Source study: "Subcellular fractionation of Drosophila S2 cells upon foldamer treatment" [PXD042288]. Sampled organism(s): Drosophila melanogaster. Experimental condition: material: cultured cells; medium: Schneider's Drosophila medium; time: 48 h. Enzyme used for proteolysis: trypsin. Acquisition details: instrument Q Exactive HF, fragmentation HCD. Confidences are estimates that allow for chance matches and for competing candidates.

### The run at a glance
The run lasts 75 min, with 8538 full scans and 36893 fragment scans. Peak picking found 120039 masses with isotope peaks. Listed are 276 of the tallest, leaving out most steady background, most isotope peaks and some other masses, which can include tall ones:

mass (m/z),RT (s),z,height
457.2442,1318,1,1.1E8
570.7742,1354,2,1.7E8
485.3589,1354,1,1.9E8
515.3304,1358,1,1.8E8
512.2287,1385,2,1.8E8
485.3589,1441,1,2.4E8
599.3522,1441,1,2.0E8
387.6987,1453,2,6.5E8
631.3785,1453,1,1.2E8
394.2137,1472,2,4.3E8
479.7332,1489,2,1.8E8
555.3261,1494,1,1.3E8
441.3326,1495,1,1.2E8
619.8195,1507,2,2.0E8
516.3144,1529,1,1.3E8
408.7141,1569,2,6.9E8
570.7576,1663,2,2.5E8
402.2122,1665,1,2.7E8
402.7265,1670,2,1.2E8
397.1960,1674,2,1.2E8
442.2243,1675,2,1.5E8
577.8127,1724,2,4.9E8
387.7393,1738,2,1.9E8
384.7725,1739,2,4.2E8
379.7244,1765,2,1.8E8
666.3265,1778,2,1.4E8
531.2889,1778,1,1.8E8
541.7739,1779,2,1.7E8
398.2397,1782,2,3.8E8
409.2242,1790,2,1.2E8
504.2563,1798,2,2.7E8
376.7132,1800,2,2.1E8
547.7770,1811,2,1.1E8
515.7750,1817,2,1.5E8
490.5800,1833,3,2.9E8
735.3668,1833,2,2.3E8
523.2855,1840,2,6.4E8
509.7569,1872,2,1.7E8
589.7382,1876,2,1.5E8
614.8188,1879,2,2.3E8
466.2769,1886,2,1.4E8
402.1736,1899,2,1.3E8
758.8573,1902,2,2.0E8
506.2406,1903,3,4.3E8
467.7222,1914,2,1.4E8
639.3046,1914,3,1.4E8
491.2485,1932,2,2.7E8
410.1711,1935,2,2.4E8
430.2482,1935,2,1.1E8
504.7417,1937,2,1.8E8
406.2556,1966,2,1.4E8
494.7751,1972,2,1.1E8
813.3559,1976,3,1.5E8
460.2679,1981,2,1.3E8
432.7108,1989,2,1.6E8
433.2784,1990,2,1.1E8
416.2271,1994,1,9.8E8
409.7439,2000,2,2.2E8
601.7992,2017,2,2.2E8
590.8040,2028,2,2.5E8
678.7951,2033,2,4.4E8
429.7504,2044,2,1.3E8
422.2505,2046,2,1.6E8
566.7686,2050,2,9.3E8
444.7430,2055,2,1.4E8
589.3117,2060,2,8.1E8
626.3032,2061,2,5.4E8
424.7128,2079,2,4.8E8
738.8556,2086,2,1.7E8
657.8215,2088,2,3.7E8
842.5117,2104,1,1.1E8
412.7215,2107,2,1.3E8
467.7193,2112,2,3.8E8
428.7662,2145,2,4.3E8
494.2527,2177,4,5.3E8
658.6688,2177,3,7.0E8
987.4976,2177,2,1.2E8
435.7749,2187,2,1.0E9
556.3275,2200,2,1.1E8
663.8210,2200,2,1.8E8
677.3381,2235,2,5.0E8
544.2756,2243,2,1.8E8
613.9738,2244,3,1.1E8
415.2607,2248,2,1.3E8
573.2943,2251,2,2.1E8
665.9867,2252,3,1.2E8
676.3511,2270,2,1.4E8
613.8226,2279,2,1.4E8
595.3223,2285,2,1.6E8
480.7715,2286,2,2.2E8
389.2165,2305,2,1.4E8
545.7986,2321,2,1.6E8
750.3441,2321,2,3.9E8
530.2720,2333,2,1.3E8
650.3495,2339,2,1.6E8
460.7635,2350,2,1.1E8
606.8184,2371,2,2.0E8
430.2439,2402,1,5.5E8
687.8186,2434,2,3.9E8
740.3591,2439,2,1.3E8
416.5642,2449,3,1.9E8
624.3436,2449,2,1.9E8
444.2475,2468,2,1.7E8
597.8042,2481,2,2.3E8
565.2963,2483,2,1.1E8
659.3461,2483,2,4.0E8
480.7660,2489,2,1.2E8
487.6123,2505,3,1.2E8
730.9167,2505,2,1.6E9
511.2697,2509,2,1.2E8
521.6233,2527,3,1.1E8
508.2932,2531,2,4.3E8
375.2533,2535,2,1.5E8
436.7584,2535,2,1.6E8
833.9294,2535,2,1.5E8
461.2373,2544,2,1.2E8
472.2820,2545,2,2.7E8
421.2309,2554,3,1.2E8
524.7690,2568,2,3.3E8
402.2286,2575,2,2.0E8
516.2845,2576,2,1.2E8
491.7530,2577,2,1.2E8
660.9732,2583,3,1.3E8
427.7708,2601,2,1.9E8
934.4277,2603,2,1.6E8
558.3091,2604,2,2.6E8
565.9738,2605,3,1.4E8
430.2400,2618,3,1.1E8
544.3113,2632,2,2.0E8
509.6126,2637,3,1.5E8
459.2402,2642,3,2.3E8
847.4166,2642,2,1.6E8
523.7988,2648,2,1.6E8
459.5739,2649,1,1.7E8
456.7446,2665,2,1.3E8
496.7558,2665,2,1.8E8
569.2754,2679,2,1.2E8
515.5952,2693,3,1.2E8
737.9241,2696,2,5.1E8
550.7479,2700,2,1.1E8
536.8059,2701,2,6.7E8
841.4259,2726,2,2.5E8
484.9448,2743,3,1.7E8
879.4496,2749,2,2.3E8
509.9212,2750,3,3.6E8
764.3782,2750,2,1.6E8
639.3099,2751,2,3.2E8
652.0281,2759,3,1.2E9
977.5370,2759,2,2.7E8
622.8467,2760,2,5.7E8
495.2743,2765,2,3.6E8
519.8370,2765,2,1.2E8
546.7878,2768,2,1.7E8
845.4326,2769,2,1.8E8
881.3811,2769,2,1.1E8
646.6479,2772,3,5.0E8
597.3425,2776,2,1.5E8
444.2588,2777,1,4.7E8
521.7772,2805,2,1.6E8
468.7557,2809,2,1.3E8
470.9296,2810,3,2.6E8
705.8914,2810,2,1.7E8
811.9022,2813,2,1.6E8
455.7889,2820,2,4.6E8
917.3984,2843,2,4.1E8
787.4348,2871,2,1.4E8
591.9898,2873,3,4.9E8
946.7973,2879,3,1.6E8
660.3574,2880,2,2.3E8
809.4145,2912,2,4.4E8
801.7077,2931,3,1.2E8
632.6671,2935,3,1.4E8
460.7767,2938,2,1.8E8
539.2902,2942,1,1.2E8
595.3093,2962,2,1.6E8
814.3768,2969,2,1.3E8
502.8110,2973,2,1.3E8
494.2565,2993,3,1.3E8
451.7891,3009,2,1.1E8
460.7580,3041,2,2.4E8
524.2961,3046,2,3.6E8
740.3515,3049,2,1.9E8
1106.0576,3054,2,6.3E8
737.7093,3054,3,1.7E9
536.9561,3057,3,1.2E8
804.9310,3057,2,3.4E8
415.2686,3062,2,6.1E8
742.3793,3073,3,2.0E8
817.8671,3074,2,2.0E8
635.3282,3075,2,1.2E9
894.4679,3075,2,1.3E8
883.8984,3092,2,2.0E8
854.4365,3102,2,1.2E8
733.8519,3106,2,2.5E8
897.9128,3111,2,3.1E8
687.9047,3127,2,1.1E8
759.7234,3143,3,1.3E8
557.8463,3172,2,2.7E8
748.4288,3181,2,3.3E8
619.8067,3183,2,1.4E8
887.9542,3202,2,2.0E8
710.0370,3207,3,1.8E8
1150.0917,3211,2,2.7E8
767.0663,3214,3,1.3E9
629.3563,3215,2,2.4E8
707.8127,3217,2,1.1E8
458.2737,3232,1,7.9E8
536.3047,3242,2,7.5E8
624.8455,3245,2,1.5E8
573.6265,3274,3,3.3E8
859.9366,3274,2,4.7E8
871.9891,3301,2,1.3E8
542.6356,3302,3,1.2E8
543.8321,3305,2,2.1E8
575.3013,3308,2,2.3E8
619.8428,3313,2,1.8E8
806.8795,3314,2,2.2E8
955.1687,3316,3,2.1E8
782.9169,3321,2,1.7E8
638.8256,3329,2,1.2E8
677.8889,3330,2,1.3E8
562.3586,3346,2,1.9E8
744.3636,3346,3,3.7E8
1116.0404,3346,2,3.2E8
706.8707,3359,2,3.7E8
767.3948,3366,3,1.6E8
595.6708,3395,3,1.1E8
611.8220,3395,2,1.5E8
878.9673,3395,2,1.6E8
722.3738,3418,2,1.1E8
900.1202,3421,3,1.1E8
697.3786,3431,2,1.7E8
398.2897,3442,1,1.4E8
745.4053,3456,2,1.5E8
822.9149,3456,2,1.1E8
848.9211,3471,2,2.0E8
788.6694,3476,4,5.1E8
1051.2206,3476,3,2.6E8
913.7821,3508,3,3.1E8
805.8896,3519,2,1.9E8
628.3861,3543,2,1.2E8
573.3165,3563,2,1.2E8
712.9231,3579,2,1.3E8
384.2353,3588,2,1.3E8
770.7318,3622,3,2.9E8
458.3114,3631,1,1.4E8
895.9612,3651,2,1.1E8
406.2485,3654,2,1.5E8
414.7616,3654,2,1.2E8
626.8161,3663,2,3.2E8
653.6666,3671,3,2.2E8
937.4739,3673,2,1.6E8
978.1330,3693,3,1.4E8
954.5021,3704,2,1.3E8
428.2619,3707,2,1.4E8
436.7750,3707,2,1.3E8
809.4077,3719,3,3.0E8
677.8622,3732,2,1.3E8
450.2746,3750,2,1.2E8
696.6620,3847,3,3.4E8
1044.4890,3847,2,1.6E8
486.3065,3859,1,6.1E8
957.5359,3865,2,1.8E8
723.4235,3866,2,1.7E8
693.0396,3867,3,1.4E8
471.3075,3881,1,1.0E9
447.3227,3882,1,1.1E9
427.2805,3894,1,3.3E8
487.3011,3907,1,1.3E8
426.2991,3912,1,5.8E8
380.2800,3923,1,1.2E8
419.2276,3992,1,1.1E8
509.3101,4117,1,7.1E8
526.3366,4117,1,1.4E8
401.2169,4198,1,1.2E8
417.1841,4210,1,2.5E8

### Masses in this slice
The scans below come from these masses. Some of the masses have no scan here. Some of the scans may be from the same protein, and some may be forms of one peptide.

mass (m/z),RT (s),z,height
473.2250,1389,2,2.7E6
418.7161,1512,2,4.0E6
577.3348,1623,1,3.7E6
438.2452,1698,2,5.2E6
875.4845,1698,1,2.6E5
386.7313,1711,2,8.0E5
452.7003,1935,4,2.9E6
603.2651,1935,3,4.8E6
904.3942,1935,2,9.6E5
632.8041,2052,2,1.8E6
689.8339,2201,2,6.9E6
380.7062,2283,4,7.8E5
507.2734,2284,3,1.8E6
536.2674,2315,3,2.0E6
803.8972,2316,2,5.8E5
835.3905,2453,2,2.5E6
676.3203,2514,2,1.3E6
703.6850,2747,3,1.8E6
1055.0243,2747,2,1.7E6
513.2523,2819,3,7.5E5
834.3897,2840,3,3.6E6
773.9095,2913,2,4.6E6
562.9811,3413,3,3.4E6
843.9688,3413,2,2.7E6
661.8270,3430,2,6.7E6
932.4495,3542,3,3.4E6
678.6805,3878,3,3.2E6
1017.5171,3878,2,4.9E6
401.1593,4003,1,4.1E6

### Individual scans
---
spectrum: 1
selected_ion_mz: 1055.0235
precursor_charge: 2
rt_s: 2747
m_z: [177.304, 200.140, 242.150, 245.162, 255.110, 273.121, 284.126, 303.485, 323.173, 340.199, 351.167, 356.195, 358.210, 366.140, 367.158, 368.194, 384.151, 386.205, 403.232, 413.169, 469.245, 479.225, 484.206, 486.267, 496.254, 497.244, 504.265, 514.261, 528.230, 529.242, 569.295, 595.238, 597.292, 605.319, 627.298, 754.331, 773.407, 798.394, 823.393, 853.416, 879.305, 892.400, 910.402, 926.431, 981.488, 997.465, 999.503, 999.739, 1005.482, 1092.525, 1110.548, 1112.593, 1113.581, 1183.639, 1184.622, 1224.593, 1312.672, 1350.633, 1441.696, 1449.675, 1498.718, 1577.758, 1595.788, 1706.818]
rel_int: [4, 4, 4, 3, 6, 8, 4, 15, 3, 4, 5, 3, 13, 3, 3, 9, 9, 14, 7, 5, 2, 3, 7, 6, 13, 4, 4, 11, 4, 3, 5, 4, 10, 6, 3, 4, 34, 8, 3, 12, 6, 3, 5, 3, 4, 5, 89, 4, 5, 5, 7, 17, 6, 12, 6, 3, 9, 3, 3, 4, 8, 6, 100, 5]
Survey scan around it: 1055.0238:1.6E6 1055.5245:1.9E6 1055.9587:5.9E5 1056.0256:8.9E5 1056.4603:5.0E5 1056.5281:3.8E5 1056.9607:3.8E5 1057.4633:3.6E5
Annotation: [(504.265, "y4"), (605.319, "y5 +T"), (773.407, "y7 +PA"), (999.503, "y9 +PE"), (1112.593, "y10 +L"), (1183.639, "y11 +A"), (1312.672, "y12 +E"), (1441.696, "y13 +E"), (1498.718, "y14 +G"), (1595.788, "y15 +P"), (798.394, "y15++"), (273.121, "b4"), (386.205, "b5 +L"), (514.261, "b6 +Q"), (926.431, "b10"), (997.465, "b11 +A"), (1110.548, "b12 +L"), (981.488, "y9-H2O"), (1577.758, "y15-H2O"), (1706.818, "y16-NH3"), (853.416, "y16-H2O++"), (255.110, "b4-H2O"), (368.194, "b5-H2O"), (496.254, "b6-H2O"), (497.244, "b6-NH3"), (1092.525, "b12-H2O"), (358.210, "a5"), (486.267, "a6"), (242.150, "internal LQ"), (284.126, "internal PGE"), (356.195, "internal GGLQ"), (413.169, "internal PGEE"), (484.206, "internal PGEEA"), (528.230, "internal PATEE"), (597.292, "internal PGEEAL"), (627.298, "internal PATEEV")]
Plausible peptides:
1. SAGGLQPGEEALPEPATEEVK 0.99

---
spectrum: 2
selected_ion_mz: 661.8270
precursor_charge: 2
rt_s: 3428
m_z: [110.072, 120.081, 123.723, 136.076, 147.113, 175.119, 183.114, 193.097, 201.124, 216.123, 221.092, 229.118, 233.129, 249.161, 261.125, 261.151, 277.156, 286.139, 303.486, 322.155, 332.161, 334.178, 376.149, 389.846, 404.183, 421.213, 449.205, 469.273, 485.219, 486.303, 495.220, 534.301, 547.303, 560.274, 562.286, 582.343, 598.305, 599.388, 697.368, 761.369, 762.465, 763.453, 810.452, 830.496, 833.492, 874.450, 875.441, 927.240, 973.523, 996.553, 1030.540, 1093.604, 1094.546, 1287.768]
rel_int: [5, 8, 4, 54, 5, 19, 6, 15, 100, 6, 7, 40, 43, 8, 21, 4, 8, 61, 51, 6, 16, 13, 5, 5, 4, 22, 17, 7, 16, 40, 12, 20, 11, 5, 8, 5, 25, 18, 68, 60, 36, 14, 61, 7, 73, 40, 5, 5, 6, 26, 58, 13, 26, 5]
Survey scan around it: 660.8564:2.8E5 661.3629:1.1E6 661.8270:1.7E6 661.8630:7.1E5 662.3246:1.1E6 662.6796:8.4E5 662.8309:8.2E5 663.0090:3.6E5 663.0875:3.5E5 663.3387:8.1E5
Annotation: [(175.119, "y1 +R"), (322.155, "y2 +M[+15.9949]"), (485.219, "y3 +Y"), (598.305, "y4 +L"), (761.369, "y5 +Y"), (874.450, "y6 +L"), (1094.546, "y8 +GY"), (229.118, "b2 +DL"), (286.139, "b3 +G"), (449.205, "b4 +Y"), (562.286, "b5 +L"), (534.301, "y4-CH4SO"), (697.368, "y5-CH4SO"), (810.452, "y6-CH4SO"), (1030.540, "y8-CH4SO"), (201.124, "a2"), (334.178, "internal LGY"), (136.076, "immonium Y")]
Plausible peptides:
1. DLGYLYLYM[+15.9949]R 0.99

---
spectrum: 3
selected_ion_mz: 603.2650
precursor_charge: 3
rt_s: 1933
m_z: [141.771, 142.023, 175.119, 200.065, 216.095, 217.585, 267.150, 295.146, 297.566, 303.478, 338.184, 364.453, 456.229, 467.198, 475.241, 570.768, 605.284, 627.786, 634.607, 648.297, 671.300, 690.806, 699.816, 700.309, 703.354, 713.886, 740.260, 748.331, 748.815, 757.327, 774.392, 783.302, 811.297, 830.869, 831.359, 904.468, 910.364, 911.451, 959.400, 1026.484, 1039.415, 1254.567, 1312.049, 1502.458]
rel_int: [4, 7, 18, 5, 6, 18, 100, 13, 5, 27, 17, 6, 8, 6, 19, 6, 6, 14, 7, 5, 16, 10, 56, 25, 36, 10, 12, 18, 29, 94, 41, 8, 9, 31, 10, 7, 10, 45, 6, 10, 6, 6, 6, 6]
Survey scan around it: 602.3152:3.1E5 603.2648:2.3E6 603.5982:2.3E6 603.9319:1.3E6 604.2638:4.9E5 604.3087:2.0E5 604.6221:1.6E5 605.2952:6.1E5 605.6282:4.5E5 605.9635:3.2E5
Annotation: [(175.119, "y1 +R"), (338.184, "y2 +Y"), (475.241, "y3 +H"), (703.354, "y5 +VE"), (774.392, "y6 +A"), (911.451, "y7 +H"), (456.229, "y7++"), (1026.484, "y8 +D"), (570.768, "y9++ +N"), (1254.567, "y11 +GG"), (627.786, "y11++"), (671.300, "y12++ +S"), (699.816, "y13++ +G"), (757.327, "y14++ +D"), (830.869, "y15++ +F"), (295.146, "b2 +FF"), (467.198, "b4 +DG"), (690.806, "y13-H2O++"), (748.815, "y14-NH3++"), (267.150, "a2")]
Plausible peptides:
1. FFDGSGGNDHAVEHYR 0.99

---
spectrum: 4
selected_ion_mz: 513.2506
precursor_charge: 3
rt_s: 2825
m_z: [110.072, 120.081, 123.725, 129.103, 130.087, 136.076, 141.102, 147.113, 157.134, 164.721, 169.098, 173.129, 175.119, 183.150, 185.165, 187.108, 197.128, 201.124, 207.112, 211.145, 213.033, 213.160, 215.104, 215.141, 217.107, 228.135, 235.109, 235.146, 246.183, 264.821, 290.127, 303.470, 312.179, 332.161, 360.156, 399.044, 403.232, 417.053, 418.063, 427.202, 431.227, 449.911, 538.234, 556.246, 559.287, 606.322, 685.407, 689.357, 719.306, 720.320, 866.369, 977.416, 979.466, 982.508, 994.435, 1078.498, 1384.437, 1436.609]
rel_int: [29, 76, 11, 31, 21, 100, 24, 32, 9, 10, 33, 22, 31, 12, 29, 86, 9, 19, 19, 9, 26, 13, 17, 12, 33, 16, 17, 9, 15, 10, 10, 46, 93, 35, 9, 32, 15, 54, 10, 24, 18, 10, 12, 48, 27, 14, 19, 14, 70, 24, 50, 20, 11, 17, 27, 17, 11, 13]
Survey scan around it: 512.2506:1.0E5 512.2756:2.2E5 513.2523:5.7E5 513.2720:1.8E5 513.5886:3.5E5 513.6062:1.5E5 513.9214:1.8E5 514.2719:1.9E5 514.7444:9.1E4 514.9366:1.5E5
Annotation: [(175.119, "y1 +R"), (312.179, "y2 +H"), (427.202, "y3 +D"), (556.246, "y4 +E"), (719.306, "y5 +Y"), (360.156, "y5++"), (866.369, "y6 +F"), (994.435, "y7 +Q"), (211.145, "b2 +LP"), (982.508, "b8"), (538.234, "y4-H2O"), (977.416, "y7-NH3"), (183.150, "a2"), (141.102, "internal PA-CO"), (169.098, "internal PA"), (207.112, "internal AY-CO"), (228.135, "internal VQ"), (235.109, "internal AY"), (332.161, "internal PAY"), (431.227, "internal PAYV"), (559.287, "internal PAYVQ"), (110.072, "immonium H"), (120.081, "immonium F"), (136.076, "immonium Y")]
Plausible peptides:
1. LPAYVQFYEDHR 0.99

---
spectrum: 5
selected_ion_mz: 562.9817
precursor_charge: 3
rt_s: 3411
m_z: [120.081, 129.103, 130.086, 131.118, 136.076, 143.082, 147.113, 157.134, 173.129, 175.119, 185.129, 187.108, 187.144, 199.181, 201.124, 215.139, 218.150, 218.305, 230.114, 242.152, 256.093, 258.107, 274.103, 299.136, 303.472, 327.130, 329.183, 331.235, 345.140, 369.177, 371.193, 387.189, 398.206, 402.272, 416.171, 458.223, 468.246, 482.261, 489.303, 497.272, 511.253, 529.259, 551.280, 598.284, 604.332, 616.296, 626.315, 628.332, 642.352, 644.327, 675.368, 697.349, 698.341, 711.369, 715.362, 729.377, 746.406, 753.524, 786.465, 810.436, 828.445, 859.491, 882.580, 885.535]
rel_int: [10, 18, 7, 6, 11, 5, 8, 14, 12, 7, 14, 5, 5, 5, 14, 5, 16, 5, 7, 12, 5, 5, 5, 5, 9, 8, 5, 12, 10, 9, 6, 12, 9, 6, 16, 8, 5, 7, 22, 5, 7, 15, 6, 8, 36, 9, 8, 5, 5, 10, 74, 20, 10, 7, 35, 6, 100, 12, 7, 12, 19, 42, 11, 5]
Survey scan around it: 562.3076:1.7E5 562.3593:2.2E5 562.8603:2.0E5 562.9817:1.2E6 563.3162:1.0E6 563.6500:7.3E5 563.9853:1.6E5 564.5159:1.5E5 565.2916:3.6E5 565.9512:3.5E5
Annotation: [(147.113, "y1 +K"), (218.150, "y2 +A"), (331.235, "y3 +I"), (402.272, "y4 +A"), (489.303, "y5 +S"), (604.332, "y6 +D"), (675.368, "y7 +A"), (746.406, "y8 +A"), (859.491, "y9 +L"), (201.124, "b2 +VT"), (329.183, "b3 +Q"), (644.327, "b6 +SVE"), (715.362, "b7 +A"), (828.445, "b8 +I"), (129.103, "y1-H2O"), (130.086, "y1-NH3"), (729.377, "y8-NH3"), (398.206, "b4-H2O"), (497.272, "b5-H2O"), (626.315, "b6-H2O"), (697.349, "b7-H2O"), (698.341, "b7-NH3"), (810.436, "b8-H2O"), (173.129, "a2"), (143.082, "internal AA"), (157.134, "internal AI-CO"), (185.129, "internal AI"), (187.108, "internal SV"), (230.114, "internal TQ"), (256.093, "internal ADS-H2O"), (258.107, "internal AAD"), (274.103, "internal ADS"), (345.140, "internal AADS"), (371.193, "internal LAAD"), (387.189, "internal SVEA")]
Plausible peptides:
1. VTQSVEAILAADSAIAK 0.99

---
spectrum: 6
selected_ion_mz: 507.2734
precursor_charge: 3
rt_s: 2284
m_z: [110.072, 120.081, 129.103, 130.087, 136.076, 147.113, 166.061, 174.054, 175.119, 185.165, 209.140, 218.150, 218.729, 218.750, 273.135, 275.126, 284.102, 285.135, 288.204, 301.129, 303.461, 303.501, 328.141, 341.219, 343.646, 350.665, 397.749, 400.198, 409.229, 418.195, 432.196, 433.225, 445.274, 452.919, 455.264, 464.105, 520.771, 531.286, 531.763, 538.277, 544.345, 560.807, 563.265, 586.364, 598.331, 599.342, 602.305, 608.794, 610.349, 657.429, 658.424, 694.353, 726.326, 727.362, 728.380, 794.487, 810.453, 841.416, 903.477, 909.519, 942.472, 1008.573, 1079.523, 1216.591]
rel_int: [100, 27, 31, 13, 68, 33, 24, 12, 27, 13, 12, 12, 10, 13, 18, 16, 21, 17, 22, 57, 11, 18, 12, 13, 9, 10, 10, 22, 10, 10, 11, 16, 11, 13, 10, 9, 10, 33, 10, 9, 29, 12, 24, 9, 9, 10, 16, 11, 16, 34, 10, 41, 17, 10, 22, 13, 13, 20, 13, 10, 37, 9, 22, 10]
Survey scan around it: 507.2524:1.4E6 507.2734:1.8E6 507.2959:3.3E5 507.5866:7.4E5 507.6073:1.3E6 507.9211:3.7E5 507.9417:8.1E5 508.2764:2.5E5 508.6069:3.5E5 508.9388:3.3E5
Annotation: [(147.113, "y1 +K"), (218.150, "y2 +A"), (445.274, "y4 +QV"), (544.345, "y5 +V"), (657.429, "y6 +L"), (794.487, "y7 +H"), (397.749, "y7++"), (560.807, "y9++ +YY"), (610.349, "y10++ +V"), (452.919, "y11+++ +H"), (301.129, "b2 +YH"), (400.198, "b3 +V"), (563.265, "b4 +Y"), (726.326, "b5 +Y"), (432.196, "b6++ +H"), (538.277, "b8++ +LV"), (602.305, "b9++ +Q"), (129.103, "y1-H2O"), (130.087, "y1-NH3"), (273.135, "a2"), (341.219, "internal LVQ"), (110.072, "immonium H"), (136.076, "immonium Y")]
Plausible peptides:
1. YHVYYHLVQVAK 0.99

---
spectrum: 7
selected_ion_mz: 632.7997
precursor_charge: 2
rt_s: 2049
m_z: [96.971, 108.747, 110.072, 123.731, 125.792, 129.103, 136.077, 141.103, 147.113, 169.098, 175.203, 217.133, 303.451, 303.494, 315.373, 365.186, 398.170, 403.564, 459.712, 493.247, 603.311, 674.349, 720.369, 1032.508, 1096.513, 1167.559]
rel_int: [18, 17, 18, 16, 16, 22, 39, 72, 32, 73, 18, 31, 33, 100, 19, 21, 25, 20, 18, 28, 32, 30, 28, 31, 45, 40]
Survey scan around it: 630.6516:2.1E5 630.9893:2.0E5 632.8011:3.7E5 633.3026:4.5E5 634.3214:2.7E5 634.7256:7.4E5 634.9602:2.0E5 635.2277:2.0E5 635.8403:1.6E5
Annotation: [(147.113, "y1 +K"), (365.186, "y3 +M[+15.9949]A"), (493.247, "y4 +Q"), (720.369, "y6 +NI"), (1096.513, "y9 +NDF"), (1167.559, "y10 +A"), (169.098, "b2 +PA"), (398.170, "b4 +ND"), (129.103, "y1-H2O"), (141.103, "a2")]
Plausible peptides:
1. PANDFNIQM[+15.9949]AK 0.90

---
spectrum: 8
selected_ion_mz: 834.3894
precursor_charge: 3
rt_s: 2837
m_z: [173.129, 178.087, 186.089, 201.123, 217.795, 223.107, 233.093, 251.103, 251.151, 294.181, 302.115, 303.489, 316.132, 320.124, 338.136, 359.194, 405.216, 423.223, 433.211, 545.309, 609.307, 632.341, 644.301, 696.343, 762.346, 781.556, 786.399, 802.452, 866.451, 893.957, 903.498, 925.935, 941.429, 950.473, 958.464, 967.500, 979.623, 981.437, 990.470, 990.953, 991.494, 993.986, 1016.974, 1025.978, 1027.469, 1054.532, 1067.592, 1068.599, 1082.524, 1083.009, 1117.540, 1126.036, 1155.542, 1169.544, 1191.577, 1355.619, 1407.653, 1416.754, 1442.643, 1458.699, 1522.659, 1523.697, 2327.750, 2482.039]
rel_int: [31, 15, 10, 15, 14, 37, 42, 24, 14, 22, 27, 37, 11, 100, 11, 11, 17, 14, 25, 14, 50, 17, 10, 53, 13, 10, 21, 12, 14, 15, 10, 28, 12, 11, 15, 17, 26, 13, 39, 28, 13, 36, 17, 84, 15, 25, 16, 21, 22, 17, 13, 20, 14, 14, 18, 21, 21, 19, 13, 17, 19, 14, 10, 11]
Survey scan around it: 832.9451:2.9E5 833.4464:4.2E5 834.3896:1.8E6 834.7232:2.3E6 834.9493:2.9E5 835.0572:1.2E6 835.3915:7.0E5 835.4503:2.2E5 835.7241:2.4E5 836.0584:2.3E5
Annotation: [(294.181, "y2 +FK"), (609.307, "y5 +PAM[+15.9949]"), (696.343, "y6 +S"), (405.216, "y7++ +I"), (866.451, "y8 +G"), (967.500, "y9 +T"), (1054.532, "y10 +S"), (1191.577, "y11 +H"), (1407.653, "y13 +TD"), (1522.659, "y14 +D"), (925.935, "y17++ +NTL"), (990.470, "y18++ +E"), (1025.978, "y19++ +A"), (1082.524, "y20++ +I"), (1126.036, "y21++ +S"), (1169.544, "y22++ +S"), (251.103, "b2 +YS"), (338.136, "b3 +S"), (545.309, "y5-CH4SO"), (632.341, "y6-CH4SO"), (802.452, "y8-CH4SO"), (903.498, "y9-CH4SO"), (950.473, "y9-NH3"), (1458.699, "y14-CH4SO"), (958.464, "y18-CH4SO++"), (981.437, "y18-H2O++"), (1016.974, "y19-H2O++"), (1117.540, "y21-NH3++"), (233.093, "b2-H2O"), (320.124, "b3-H2O"), (433.211, "b4-H2O"), (223.107, "a2"), (173.129, "internal SI-CO"), (201.123, "internal SI"), (316.132, "internal PAM[+15.9949]"), (359.194, "internal SSIA")]
Plausible peptides:
1. YSSIAENTLDTDHSTGISPAM[+15.9949]FK 0.99

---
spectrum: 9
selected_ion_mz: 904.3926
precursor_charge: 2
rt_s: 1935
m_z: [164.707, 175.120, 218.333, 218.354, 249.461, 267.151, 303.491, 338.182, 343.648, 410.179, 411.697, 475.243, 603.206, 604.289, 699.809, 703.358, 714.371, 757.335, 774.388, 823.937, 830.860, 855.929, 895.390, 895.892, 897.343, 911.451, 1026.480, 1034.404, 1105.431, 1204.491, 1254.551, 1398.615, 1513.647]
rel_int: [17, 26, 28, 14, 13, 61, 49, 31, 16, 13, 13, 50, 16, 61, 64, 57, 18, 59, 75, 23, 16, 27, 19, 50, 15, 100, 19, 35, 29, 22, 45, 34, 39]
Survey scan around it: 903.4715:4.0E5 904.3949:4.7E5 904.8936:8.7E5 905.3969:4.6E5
Same neutral mass as scan 3, at another charge and at about the same time. Shared peaks include that scan's y5, y6, y7, y8, y11, y13++, y14++ and y15++.
Annotation: [(175.120, "y1 +R"), (338.182, "y2 +Y"), (475.243, "y3 +H"), (604.289, "y4 +E"), (703.358, "y5 +V"), (774.388, "y6 +A"), (911.451, "y7 +H"), (1026.480, "y8 +D"), (1254.551, "y11 +GGN"), (1398.615, "y13 +GS"), (699.809, "y13++"), (1513.647, "y14 +D"), (757.335, "y14++"), (830.860, "y15++ +F"), (410.179, "b3 +FFD"), (897.343, "b9"), (1034.404, "b10 +H"), (1105.431, "b11 +A"), (1204.491, "b12 +V"), (267.151, "a2"), (895.390, "parent-H2O++"), (895.892, "parent-NH3++")]
Plausible peptides:
1. FFDGSGGNDHAVEHYR 0.99

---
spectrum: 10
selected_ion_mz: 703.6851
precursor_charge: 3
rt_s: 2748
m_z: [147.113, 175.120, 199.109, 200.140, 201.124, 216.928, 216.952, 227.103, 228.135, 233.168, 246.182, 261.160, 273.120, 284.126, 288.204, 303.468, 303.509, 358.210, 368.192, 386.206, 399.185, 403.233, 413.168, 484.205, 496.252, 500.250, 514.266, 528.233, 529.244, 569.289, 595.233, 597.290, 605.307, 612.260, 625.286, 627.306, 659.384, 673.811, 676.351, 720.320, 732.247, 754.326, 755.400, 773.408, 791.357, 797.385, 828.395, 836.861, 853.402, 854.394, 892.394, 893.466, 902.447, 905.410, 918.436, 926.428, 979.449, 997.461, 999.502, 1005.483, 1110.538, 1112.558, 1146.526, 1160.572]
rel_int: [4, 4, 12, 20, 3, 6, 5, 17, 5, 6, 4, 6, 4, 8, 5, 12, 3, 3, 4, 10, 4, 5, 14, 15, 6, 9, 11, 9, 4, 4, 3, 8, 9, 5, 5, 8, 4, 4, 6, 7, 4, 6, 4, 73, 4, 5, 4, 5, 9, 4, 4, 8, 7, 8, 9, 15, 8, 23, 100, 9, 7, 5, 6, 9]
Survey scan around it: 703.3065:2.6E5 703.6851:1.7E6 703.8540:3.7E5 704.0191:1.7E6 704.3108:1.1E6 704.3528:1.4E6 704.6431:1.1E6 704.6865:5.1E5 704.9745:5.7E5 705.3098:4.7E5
The same neutral mass as scan 1, at another charge and at about the same time. Shared peaks include scan 1's b5, b6, b10, b11, b12, y5, y7 and y9.
Annotation: [(147.113, "y1 +K"), (246.182, "y2 +V"), (605.307, "y5 +TEE"), (676.351, "y6 +A"), (773.408, "y7 +P"), (902.447, "y8 +E"), (999.502, "y9 +P"), (500.250, "y9++"), (273.120, "b4"), (386.206, "b5 +L"), (514.266, "b6 +Q"), (797.385, "b9 +PGE"), (926.428, "b10 +E"), (997.461, "b11 +A"), (1110.538, "b12 +L"), (755.400, "y7-H2O"), (368.192, "b5-H2O"), (496.252, "b6-H2O"), (979.449, "b11-H2O"), (358.210, "a5"), (199.109, "internal PE-CO"), (227.103, "internal PE"), (228.135, "internal GGL"), (284.126, "internal PGE"), (399.185, "internal EPAT"), (413.168, "internal PGEE"), (484.205, "internal PGEEA"), (528.233, "internal PATEE"), (597.290, "internal PGEEAL"), (625.286, "internal PEPATE")]
Plausible peptides:
1. SAGGLQPGEEALPEPATEEVK 0.99

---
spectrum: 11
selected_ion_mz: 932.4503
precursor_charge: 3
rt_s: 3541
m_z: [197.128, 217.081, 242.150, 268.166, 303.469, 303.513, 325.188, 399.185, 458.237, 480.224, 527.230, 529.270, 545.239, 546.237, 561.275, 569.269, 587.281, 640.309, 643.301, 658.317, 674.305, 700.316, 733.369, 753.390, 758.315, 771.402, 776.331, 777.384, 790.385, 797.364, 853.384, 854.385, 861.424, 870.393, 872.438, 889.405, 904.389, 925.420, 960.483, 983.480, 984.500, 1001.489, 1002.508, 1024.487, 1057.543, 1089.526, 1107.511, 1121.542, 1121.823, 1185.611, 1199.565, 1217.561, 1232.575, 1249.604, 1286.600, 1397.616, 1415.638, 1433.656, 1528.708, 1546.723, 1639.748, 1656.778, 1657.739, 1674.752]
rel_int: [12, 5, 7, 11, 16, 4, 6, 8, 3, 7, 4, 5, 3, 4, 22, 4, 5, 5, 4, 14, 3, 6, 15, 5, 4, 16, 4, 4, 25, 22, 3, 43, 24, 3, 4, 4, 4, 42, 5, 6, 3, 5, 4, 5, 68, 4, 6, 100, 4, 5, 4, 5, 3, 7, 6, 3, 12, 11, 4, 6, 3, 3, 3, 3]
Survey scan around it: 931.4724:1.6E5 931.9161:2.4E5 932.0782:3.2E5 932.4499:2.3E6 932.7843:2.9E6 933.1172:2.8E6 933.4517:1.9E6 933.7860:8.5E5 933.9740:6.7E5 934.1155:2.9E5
Annotation: [(480.224, "y4"), (700.316, "y6 +GY"), (797.364, "y7 +P"), (399.185, "y7++"), (854.385, "y8 +G"), (925.420, "y9 +A"), (1024.487, "y10 +V"), (1121.542, "y11 +P"), (561.275, "y11++"), (1249.604, "y12 +Q"), (587.281, "b5"), (658.317, "b6 +A"), (771.402, "b7 +L"), (872.438, "b8 +T"), (1001.489, "b9 +E"), (1217.561, "b11 +SE"), (1433.656, "b13 +SE"), (1546.723, "b14 +L"), (733.369, "y7-CH4SO"), (790.385, "y8-CH4SO"), (861.424, "y9-CH4SO"), (1057.543, "y11-CH4SO"), (1232.575, "y12-NH3"), (889.405, "y17-NH3++"), (569.269, "b5-H2O"), (640.309, "b6-H2O"), (753.390, "b7-H2O"), (983.480, "b9-H2O"), (1199.565, "b11-H2O"), (1286.600, "b12-H2O"), (1415.638, "b13-H2O"), (1528.708, "b14-H2O"), (1656.778, "b15-H2O"), (1657.739, "b15-NH3"), (197.128, "internal PV"), (217.081, "internal ES"), (242.150, "internal LQ"), (268.166, "internal PVA"), (325.188, "internal QPV")]
Plausible peptides:
1. IGEWTALTESESELQPVAGPGYTGM[+15.9949]R 0.90

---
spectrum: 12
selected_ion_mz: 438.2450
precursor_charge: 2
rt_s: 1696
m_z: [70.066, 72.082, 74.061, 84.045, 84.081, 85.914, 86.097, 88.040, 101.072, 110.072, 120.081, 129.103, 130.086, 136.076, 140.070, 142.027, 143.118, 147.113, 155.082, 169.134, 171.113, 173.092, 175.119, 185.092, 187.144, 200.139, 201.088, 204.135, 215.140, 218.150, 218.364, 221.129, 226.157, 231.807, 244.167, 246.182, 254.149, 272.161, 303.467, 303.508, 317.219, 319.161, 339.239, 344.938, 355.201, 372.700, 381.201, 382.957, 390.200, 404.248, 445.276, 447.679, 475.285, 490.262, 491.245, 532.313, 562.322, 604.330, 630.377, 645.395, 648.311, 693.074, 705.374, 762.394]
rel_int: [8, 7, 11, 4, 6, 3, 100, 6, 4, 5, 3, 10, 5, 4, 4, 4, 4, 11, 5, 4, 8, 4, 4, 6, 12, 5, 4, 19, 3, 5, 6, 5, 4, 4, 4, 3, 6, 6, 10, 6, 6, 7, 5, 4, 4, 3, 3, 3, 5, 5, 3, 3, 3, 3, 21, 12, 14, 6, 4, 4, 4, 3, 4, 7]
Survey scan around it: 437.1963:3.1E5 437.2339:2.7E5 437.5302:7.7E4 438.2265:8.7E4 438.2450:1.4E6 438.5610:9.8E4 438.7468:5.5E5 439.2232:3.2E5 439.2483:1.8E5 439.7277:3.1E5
Annotation: [(147.113, "y1 +K"), (204.135, "y2 +G"), (319.161, "y3 +D"), (390.200, "y4 +A"), (491.245, "y5 +T"), (604.330, "y6 +I"), (705.374, "y7 +T"), (762.394, "y8 +G"), (171.113, "b2 +LG"), (272.161, "b3 +T"), (129.103, "y1-H2O"), (130.086, "y1-NH3"), (372.700, "y8-H2O++"), (254.149, "b3-H2O"), (143.118, "a2"), (244.167, "a3"), (155.082, "internal TA-H2O"), (173.092, "internal TA"), (187.144, "internal TI-CO"), (215.140, "internal TI"), (74.061, "immonium T"), (84.081, "immonium K-NH3"), (86.097, "immonium L/I"), (88.040, "immonium D")]
Plausible peptides:
1. LGTITADGK 0.99

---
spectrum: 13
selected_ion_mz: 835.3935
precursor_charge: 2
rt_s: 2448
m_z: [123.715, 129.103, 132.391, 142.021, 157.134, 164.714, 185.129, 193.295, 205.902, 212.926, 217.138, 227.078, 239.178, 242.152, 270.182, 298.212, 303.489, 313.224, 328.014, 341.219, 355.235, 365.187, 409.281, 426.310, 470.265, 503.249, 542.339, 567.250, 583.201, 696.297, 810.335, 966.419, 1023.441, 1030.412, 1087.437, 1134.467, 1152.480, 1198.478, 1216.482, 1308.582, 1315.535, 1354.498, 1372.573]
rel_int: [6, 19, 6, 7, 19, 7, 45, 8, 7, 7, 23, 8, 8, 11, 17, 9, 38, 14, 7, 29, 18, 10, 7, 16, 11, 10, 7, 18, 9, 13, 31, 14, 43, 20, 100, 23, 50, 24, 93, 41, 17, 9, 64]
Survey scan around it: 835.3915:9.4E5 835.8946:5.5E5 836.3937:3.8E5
Annotation: [(365.187, "y3 +M[+15.9949]AK"), (567.250, "y5 +SD"), (696.297, "y6 +E"), (810.335, "y7 +N"), (1030.412, "y9 +GY"), (1087.437, "y10 +G"), (1216.482, "y11 +E"), (1315.535, "y12 +V"), (1372.573, "y13 +G"), (185.129, "b2 +LA"), (298.212, "b3 +I"), (355.235, "b4 +G"), (129.103, "y1-H2O"), (503.249, "y5-CH4SO"), (966.419, "y9-CH4SO"), (1023.441, "y10-CH4SO"), (1152.480, "y11-CH4SO"), (1198.478, "y11-H2O"), (1308.582, "y13-CH4SO"), (157.134, "a2"), (242.152, "internal AIG"), (270.182, "internal IGV"), (341.219, "internal AIGV")]
Plausible peptides:
1. LAIGVEGGYNESDM[+15.9949]AK 0.99

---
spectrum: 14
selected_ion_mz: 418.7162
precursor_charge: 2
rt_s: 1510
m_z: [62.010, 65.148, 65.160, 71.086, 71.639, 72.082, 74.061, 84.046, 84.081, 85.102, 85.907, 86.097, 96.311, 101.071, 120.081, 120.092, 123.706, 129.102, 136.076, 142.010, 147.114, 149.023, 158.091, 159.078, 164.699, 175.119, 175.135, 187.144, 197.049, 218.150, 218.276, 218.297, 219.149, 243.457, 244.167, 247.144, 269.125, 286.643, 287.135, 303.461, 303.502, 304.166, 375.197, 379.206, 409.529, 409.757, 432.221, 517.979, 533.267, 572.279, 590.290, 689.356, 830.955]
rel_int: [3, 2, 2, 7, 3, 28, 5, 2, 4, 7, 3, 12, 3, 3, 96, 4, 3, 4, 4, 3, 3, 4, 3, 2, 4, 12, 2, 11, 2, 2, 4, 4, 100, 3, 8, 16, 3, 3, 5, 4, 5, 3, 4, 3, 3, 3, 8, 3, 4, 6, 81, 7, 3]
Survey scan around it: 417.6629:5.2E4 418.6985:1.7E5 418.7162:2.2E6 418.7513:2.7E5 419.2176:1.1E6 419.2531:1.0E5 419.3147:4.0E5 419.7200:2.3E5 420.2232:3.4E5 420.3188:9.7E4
Annotation: [(175.119, "y1 +R"), (375.197, "y3 +AE"), (432.221, "y4 +G"), (590.290, "y6 +GT"), (689.356, "y7 +V"), (247.144, "b2 +FV"), (304.166, "b3 +G"), (533.267, "b6 +TGA"), (158.091, "y1-NH3"), (287.135, "y2-NH3"), (572.279, "y6-H2O"), (286.643, "y6-H2O++"), (219.149, "a2"), (159.078, "internal GT"), (72.082, "immonium V"), (74.061, "immonium T"), (84.046, "immonium E-H2O"), (120.081, "immonium F")]
Plausible peptides:
1. FVGTGAER 0.99

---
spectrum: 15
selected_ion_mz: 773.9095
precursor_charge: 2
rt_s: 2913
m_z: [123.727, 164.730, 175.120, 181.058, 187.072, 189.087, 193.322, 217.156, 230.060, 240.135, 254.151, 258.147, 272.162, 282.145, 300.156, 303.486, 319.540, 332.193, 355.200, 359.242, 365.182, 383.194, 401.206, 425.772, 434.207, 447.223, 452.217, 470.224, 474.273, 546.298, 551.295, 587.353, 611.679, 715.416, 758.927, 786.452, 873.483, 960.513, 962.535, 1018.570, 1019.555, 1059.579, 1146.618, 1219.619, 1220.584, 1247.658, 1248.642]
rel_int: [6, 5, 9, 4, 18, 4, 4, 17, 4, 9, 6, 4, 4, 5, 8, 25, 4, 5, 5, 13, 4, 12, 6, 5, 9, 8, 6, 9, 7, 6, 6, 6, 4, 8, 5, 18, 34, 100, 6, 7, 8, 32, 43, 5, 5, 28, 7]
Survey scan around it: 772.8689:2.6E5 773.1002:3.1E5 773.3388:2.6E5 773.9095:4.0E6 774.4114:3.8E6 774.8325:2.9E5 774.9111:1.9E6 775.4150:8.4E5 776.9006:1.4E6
Annotation: [(175.120, "y1 +R"), (359.242, "y3 +LA"), (474.273, "y4 +D"), (587.353, "y5 +L"), (715.416, "y6 +Q"), (786.452, "y7 +A"), (873.483, "y8 +S"), (960.513, "y9 +S"), (1059.579, "y10 +V"), (1146.618, "y11 +S"), (1247.658, "y12 +T"), (187.072, "b2 +EG"), (300.156, "b3 +L"), (401.206, "b4 +T"), (282.145, "b3-H2O"), (383.194, "b4-H2O"), (470.224, "b5-H2O"), (272.162, "a3"), (189.087, "internal TS")]
Plausible peptides:
1. EGLTSVSSAQLDLAR 0.99

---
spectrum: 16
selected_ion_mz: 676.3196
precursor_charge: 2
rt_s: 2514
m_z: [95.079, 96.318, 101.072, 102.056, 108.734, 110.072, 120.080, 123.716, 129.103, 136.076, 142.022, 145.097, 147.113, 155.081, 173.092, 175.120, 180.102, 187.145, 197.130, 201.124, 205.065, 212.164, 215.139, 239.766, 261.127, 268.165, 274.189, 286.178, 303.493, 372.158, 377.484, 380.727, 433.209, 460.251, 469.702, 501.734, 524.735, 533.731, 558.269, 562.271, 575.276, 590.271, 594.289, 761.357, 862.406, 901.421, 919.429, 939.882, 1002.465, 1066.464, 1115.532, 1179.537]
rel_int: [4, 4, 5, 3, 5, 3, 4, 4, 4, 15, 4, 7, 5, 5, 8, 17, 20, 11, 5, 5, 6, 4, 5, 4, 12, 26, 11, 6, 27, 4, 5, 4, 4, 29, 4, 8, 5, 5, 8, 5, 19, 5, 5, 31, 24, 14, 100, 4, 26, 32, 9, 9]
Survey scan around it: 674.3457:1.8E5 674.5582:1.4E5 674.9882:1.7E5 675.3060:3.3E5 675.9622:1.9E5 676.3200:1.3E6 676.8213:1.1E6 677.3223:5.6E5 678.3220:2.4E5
Annotation: [(175.120, "y1 +R"), (274.189, "y2 +V"), (460.251, "y4 +GE"), (575.276, "y5 +D"), (761.357, "y6 +W"), (862.406, "y7 +T"), (919.429, "y8 +G"), (1066.464, "y9 +M[+15.9949]"), (533.731, "y9++"), (1179.537, "y10 +L"), (590.271, "y10++"), (173.092, "b2 +AT"), (286.178, "b3 +L"), (433.209, "b4 +M[+15.9949]"), (901.421, "y8-H2O"), (1002.465, "y9-CH4SO"), (501.734, "y9-CH4SO++"), (524.735, "y9-H2O++"), (155.081, "b2-H2O"), (268.165, "b3-H2O"), (145.097, "a2"), (187.145, "internal TL-CO"), (197.130, "internal TL-H2O"), (205.065, "internal M[+15.9949]G"), (215.139, "internal TL"), (261.127, "internal LM[+15.9949]"), (102.056, "immonium E")]
Plausible peptides:
1. ATLM[+15.9949]GTWDGEVR 0.99

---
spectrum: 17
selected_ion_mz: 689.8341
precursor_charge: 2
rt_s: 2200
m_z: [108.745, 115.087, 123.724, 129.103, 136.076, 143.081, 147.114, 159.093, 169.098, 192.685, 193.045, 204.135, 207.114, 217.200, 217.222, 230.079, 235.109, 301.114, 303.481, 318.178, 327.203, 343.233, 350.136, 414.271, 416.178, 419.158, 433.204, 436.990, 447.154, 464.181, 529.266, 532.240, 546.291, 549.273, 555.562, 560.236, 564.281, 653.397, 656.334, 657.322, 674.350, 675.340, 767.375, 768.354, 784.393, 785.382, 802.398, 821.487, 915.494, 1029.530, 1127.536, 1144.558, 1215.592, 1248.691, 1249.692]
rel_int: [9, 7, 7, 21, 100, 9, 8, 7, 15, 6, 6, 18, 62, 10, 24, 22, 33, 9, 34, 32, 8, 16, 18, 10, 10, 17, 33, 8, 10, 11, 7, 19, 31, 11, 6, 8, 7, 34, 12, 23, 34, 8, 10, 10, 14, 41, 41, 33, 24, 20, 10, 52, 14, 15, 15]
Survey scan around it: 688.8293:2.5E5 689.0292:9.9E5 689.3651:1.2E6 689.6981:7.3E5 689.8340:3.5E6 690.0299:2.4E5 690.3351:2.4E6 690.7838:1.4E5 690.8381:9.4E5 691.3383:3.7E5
Annotation: [(147.114, "y1 +K"), (204.135, "y2 +G"), (318.178, "y3 +N"), (433.204, "y4 +D"), (546.291, "y5 +L"), (674.350, "y6 +Q"), (802.398, "y7 +Q"), (915.494, "y8 +L"), (1029.530, "y9 +N"), (1144.558, "y10 +D"), (1215.592, "y11 +A"), (235.109, "b2 +YA"), (350.136, "b3 +D"), (464.181, "b4 +N"), (129.103, "y1-H2O"), (416.178, "y4-NH3"), (529.266, "y5-NH3"), (656.334, "y6-H2O"), (657.322, "y6-NH3"), (784.393, "y7-H2O"), (785.382, "y7-NH3"), (1127.536, "y10-NH3"), (564.281, "y10-NH3++"), (447.154, "b4-NH3"), (560.236, "b5-NH3"), (207.114, "a2"), (230.079, "internal DN"), (301.114, "internal ADN"), (136.076, "immonium Y")]
Plausible peptides:
1. YADNLQQLDNGK 0.99

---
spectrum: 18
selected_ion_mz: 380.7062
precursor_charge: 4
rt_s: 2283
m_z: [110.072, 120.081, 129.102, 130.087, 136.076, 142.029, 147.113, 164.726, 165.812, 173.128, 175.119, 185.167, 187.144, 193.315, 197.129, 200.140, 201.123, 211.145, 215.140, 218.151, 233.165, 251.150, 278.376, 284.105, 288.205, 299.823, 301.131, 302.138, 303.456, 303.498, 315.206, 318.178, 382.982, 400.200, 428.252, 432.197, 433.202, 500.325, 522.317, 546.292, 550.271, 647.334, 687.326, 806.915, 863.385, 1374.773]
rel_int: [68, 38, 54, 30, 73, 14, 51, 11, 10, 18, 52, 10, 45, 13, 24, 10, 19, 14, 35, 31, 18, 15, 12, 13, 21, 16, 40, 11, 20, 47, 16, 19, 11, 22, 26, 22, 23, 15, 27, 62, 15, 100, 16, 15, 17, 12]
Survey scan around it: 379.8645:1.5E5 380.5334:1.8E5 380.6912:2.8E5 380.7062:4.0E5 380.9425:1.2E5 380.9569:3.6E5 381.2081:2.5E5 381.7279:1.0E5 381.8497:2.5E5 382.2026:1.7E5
Same neutral mass as scan 6, in a different charge state and at about the same time. Recurring here: that scan's b2, b3, b6++, y1 and y2.
Annotation: [(147.113, "y1 +K"), (218.151, "y2 +A"), (301.131, "b2 +YH"), (400.200, "b3 +V"), (863.385, "b6 +YYH"), (432.197, "b6++"), (129.102, "y1-H2O"), (130.087, "y1-NH3"), (200.140, "y2-H2O"), (201.123, "y2-NH3"), (428.252, "y4-NH3"), (110.072, "immonium H"), (136.076, "immonium Y")]
Plausible peptides:
1. YHVYYHLVQVAK 0.90

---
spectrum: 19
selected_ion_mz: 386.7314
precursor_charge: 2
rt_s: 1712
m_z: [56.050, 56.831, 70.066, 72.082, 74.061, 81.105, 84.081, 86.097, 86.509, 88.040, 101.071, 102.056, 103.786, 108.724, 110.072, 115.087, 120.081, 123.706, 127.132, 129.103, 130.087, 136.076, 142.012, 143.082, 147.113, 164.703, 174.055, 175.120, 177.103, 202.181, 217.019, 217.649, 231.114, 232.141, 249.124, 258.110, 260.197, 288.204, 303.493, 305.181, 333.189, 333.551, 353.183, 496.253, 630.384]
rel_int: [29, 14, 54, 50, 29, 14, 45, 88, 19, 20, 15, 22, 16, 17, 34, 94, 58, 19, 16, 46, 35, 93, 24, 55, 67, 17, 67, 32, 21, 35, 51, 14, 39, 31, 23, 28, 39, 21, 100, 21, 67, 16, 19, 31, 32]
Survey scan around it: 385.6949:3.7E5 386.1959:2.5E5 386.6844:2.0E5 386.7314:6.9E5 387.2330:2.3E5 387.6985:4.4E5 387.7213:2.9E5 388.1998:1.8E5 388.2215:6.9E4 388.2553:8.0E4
Annotation: -
Plausible peptides: unknown

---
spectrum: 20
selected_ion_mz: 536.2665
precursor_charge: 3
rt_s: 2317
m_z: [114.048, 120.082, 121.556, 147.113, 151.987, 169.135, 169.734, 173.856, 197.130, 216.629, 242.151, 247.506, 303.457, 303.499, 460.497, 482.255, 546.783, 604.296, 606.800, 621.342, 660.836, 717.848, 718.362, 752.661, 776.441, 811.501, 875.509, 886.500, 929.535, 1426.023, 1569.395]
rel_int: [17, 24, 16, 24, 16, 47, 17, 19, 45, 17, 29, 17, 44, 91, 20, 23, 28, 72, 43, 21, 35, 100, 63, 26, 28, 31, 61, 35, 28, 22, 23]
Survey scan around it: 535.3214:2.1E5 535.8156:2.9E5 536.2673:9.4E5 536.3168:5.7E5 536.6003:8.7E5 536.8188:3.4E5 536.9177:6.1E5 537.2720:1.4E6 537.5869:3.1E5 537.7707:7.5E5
Annotation: [(482.255, "y7++"), (546.783, "y8++ +E"), (604.296, "y9++ +D"), (660.836, "y10++ +L"), (717.848, "y11++ +N"), (120.082, "immonium F")]
Plausible peptides:
1. ATNLDEVREFQER 0.90

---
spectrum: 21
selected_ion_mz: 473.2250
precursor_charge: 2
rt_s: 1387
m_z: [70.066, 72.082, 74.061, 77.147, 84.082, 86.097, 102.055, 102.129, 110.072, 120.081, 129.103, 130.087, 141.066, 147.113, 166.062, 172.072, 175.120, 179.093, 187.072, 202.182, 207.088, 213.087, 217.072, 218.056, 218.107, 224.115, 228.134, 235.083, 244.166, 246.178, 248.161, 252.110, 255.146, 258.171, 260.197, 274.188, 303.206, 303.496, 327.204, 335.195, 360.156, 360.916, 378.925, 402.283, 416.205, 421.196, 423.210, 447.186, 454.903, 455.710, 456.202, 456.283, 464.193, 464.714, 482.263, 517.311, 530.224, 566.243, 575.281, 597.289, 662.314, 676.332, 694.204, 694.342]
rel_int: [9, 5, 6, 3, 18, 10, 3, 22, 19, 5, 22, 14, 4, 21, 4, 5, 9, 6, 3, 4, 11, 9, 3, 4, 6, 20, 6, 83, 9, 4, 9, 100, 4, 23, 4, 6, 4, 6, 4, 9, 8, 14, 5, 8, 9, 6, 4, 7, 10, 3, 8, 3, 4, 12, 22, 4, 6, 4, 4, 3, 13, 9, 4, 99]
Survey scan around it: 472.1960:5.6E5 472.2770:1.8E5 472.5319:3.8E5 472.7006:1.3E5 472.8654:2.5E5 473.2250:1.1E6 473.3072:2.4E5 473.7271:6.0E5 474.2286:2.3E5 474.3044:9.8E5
Annotation: [(147.113, "y1 +K"), (248.161, "y2 +T"), (335.195, "y3 +S"), (482.263, "y4 +F"), (597.289, "y5 +D"), (694.342, "y6 +P"), (416.205, "y7++ +H"), (252.110, "b2 +NH"), (464.193, "b4 +PD"), (129.103, "y1-H2O"), (130.087, "y1-NH3"), (676.332, "y6-H2O"), (235.083, "b2-NH3"), (224.115, "a2"), (464.714, "parent-NH3++"), (213.087, "internal PD"), (360.156, "internal PDF"), (447.186, "internal PDFS"), (70.066, "immonium P"), (74.061, "immonium T"), (84.082, "immonium K-NH3"), (110.072, "immonium H"), (120.081, "immonium F")]
Plausible peptides:
1. NHPDFSTK 0.99

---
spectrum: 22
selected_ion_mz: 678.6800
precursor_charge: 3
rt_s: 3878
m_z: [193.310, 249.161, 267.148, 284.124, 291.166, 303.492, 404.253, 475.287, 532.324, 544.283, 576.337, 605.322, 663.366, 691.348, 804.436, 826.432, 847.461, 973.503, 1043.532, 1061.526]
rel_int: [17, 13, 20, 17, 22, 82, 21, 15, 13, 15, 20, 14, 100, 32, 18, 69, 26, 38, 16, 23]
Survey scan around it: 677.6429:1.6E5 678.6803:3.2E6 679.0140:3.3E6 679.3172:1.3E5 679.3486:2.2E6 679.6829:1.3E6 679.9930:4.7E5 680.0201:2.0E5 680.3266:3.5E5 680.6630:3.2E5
Annotation: [(291.166, "y3 +GSK"), (404.253, "y4 +I"), (475.287, "y5 +A"), (576.337, "y6 +T"), (663.366, "y7 +S"), (826.432, "y8 +Y"), (973.503, "y9 +F"), (691.348, "b6"), (804.436, "b7 +I"), (1061.526, "b9 +EQ"), (1043.532, "b9-H2O"), (267.148, "a2"), (284.124, "internal GPE")]
Plausible peptides:
1. FFGPELIEQFYSTAIGSK 0.99

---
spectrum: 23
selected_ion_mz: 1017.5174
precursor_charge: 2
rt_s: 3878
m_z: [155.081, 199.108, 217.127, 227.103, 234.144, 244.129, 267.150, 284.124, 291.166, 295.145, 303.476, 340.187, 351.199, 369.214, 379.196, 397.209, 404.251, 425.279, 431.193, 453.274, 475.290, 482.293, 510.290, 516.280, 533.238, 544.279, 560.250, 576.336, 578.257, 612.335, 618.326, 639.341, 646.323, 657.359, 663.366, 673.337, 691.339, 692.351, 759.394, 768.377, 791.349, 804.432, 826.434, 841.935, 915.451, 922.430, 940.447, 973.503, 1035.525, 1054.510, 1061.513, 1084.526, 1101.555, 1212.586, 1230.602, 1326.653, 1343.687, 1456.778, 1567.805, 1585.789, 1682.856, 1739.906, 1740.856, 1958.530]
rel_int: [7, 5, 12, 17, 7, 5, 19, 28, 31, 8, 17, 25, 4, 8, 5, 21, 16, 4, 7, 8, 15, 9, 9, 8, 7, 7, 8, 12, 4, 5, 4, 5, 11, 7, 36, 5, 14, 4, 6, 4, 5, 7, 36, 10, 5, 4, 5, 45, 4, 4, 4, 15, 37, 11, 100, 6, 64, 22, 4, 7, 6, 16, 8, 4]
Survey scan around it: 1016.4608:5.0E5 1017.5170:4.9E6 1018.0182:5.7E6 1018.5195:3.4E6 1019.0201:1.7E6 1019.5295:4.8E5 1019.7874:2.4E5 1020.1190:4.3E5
The same neutral mass as scan 22, in a different charge state and at about the same time. Shared peaks include that scan's b9, y3, y4, y5, y6, y7, y8 and y9.
Annotation: [(234.144, "y2 +SK"), (291.166, "y3 +G"), (404.251, "y4 +I"), (475.290, "y5 +A"), (576.336, "y6 +T"), (663.366, "y7 +S"), (826.434, "y8 +Y"), (973.503, "y9 +F"), (1101.555, "y10 +Q"), (1230.602, "y11 +E"), (1343.687, "y12 +I"), (1456.778, "y13 +L"), (1585.789, "y14 +E"), (1682.856, "y15 +P"), (841.935, "y15++"), (1739.906, "y16 +G"), (295.145, "b2 +FF"), (578.257, "b5 +GPE"), (691.339, "b6 +L"), (804.432, "b7 +I"), (1061.513, "b9 +EQ"), (1084.526, "y10-NH3"), (1212.586, "y11-H2O"), (1326.653, "y12-NH3"), (1567.805, "y14-H2O"), (560.250, "b5-H2O"), (673.337, "b6-H2O"), (915.451, "b8-H2O"), (267.150, "a2"), (155.081, "internal GP"), (199.108, "internal PE-CO"), (227.103, "internal PE"), (284.124, "internal GPE"), (340.187, "internal PEL"), (397.209, "internal GPEL"), (431.193, "internal FGPE"), (453.274, "internal PELI")]
Plausible peptides:
1. FFGPELIEQFYSTAIGSK 0.99

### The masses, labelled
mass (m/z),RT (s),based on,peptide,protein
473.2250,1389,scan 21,NHPDFSTK,Usp5
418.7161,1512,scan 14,FVGTGAER,Usp5
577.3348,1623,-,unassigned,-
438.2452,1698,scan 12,LGTITADGK,Usp5
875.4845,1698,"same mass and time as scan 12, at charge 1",LGTITADGK,Usp5
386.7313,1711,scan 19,unassigned,-
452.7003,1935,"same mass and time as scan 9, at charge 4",FFDGSGGNDHAVEHYR,Usp5
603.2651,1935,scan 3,FFDGSGGNDHAVEHYR,Usp5
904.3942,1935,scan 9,FFDGSGGNDHAVEHYR,Usp5
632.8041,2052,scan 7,PANDFNIQM[+15.9949]AK,Usp5
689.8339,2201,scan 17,YADNLQQLDNGK,Usp5
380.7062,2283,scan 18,YHVYYHLVQVAK,eIF3m
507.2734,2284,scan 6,YHVYYHLVQVAK,eIF3m
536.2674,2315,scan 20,ATNLDEVREFQER,Usp5
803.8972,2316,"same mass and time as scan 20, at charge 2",ATNLDEVREFQER,Usp5
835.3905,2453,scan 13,LAIGVEGGYNESDM[+15.9949]AK,Usp5
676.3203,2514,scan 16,ATLM[+15.9949]GTWDGEVR,Usp5
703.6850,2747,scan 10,SAGGLQPGEEALPEPATEEVK,Usp5
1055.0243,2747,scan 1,SAGGLQPGEEALPEPATEEVK,Usp5
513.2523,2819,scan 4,LPAYVQFYEDHR,eIF3m
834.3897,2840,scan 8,YSSIAENTLDTDHSTGISPAM[+15.9949]FK,Usp5
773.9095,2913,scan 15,EGLTSVSSAQLDLAR,eIF3m
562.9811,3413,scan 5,VTQSVEAILAADSAIAK,Usp5
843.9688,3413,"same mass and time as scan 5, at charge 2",VTQSVEAILAADSAIAK,Usp5
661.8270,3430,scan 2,DLGYLYLYM[+15.9949]R,Usp5
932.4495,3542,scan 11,IGEWTALTESESELQPVAGPGYTGM[+15.9949]R,Usp5
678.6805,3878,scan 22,FFGPELIEQFYSTAIGSK,Usp5
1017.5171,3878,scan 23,FFGPELIEQFYSTAIGSK,Usp5
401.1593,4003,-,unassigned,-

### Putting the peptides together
- Scans 1, 2, 3, 5, 7, 8, 9, 10, 11, 12, 13, 14, 16, 17, 20, 21, 22 and 23: 15 peptides of Ubiquitin carboxyl-terminal hydrolase (Usp5, Q9VZU7). These scans cover residues 102-117, 148-164, 168-179, 184-195, 228-243, 253-261, 310-335, 360-367, 376-386, 396-418, 424-431, 496-508, 538-555, 606-626 and 816-825 of its 827 residues.
- Scans 4, 6, 15 and 18: 3 peptides of Eukaryotic translation initiation factor 3 subunit M (eIF3m, Q7JVI3). These scans cover residues 123-134, 250-261 and 367-381 of its 387 residues.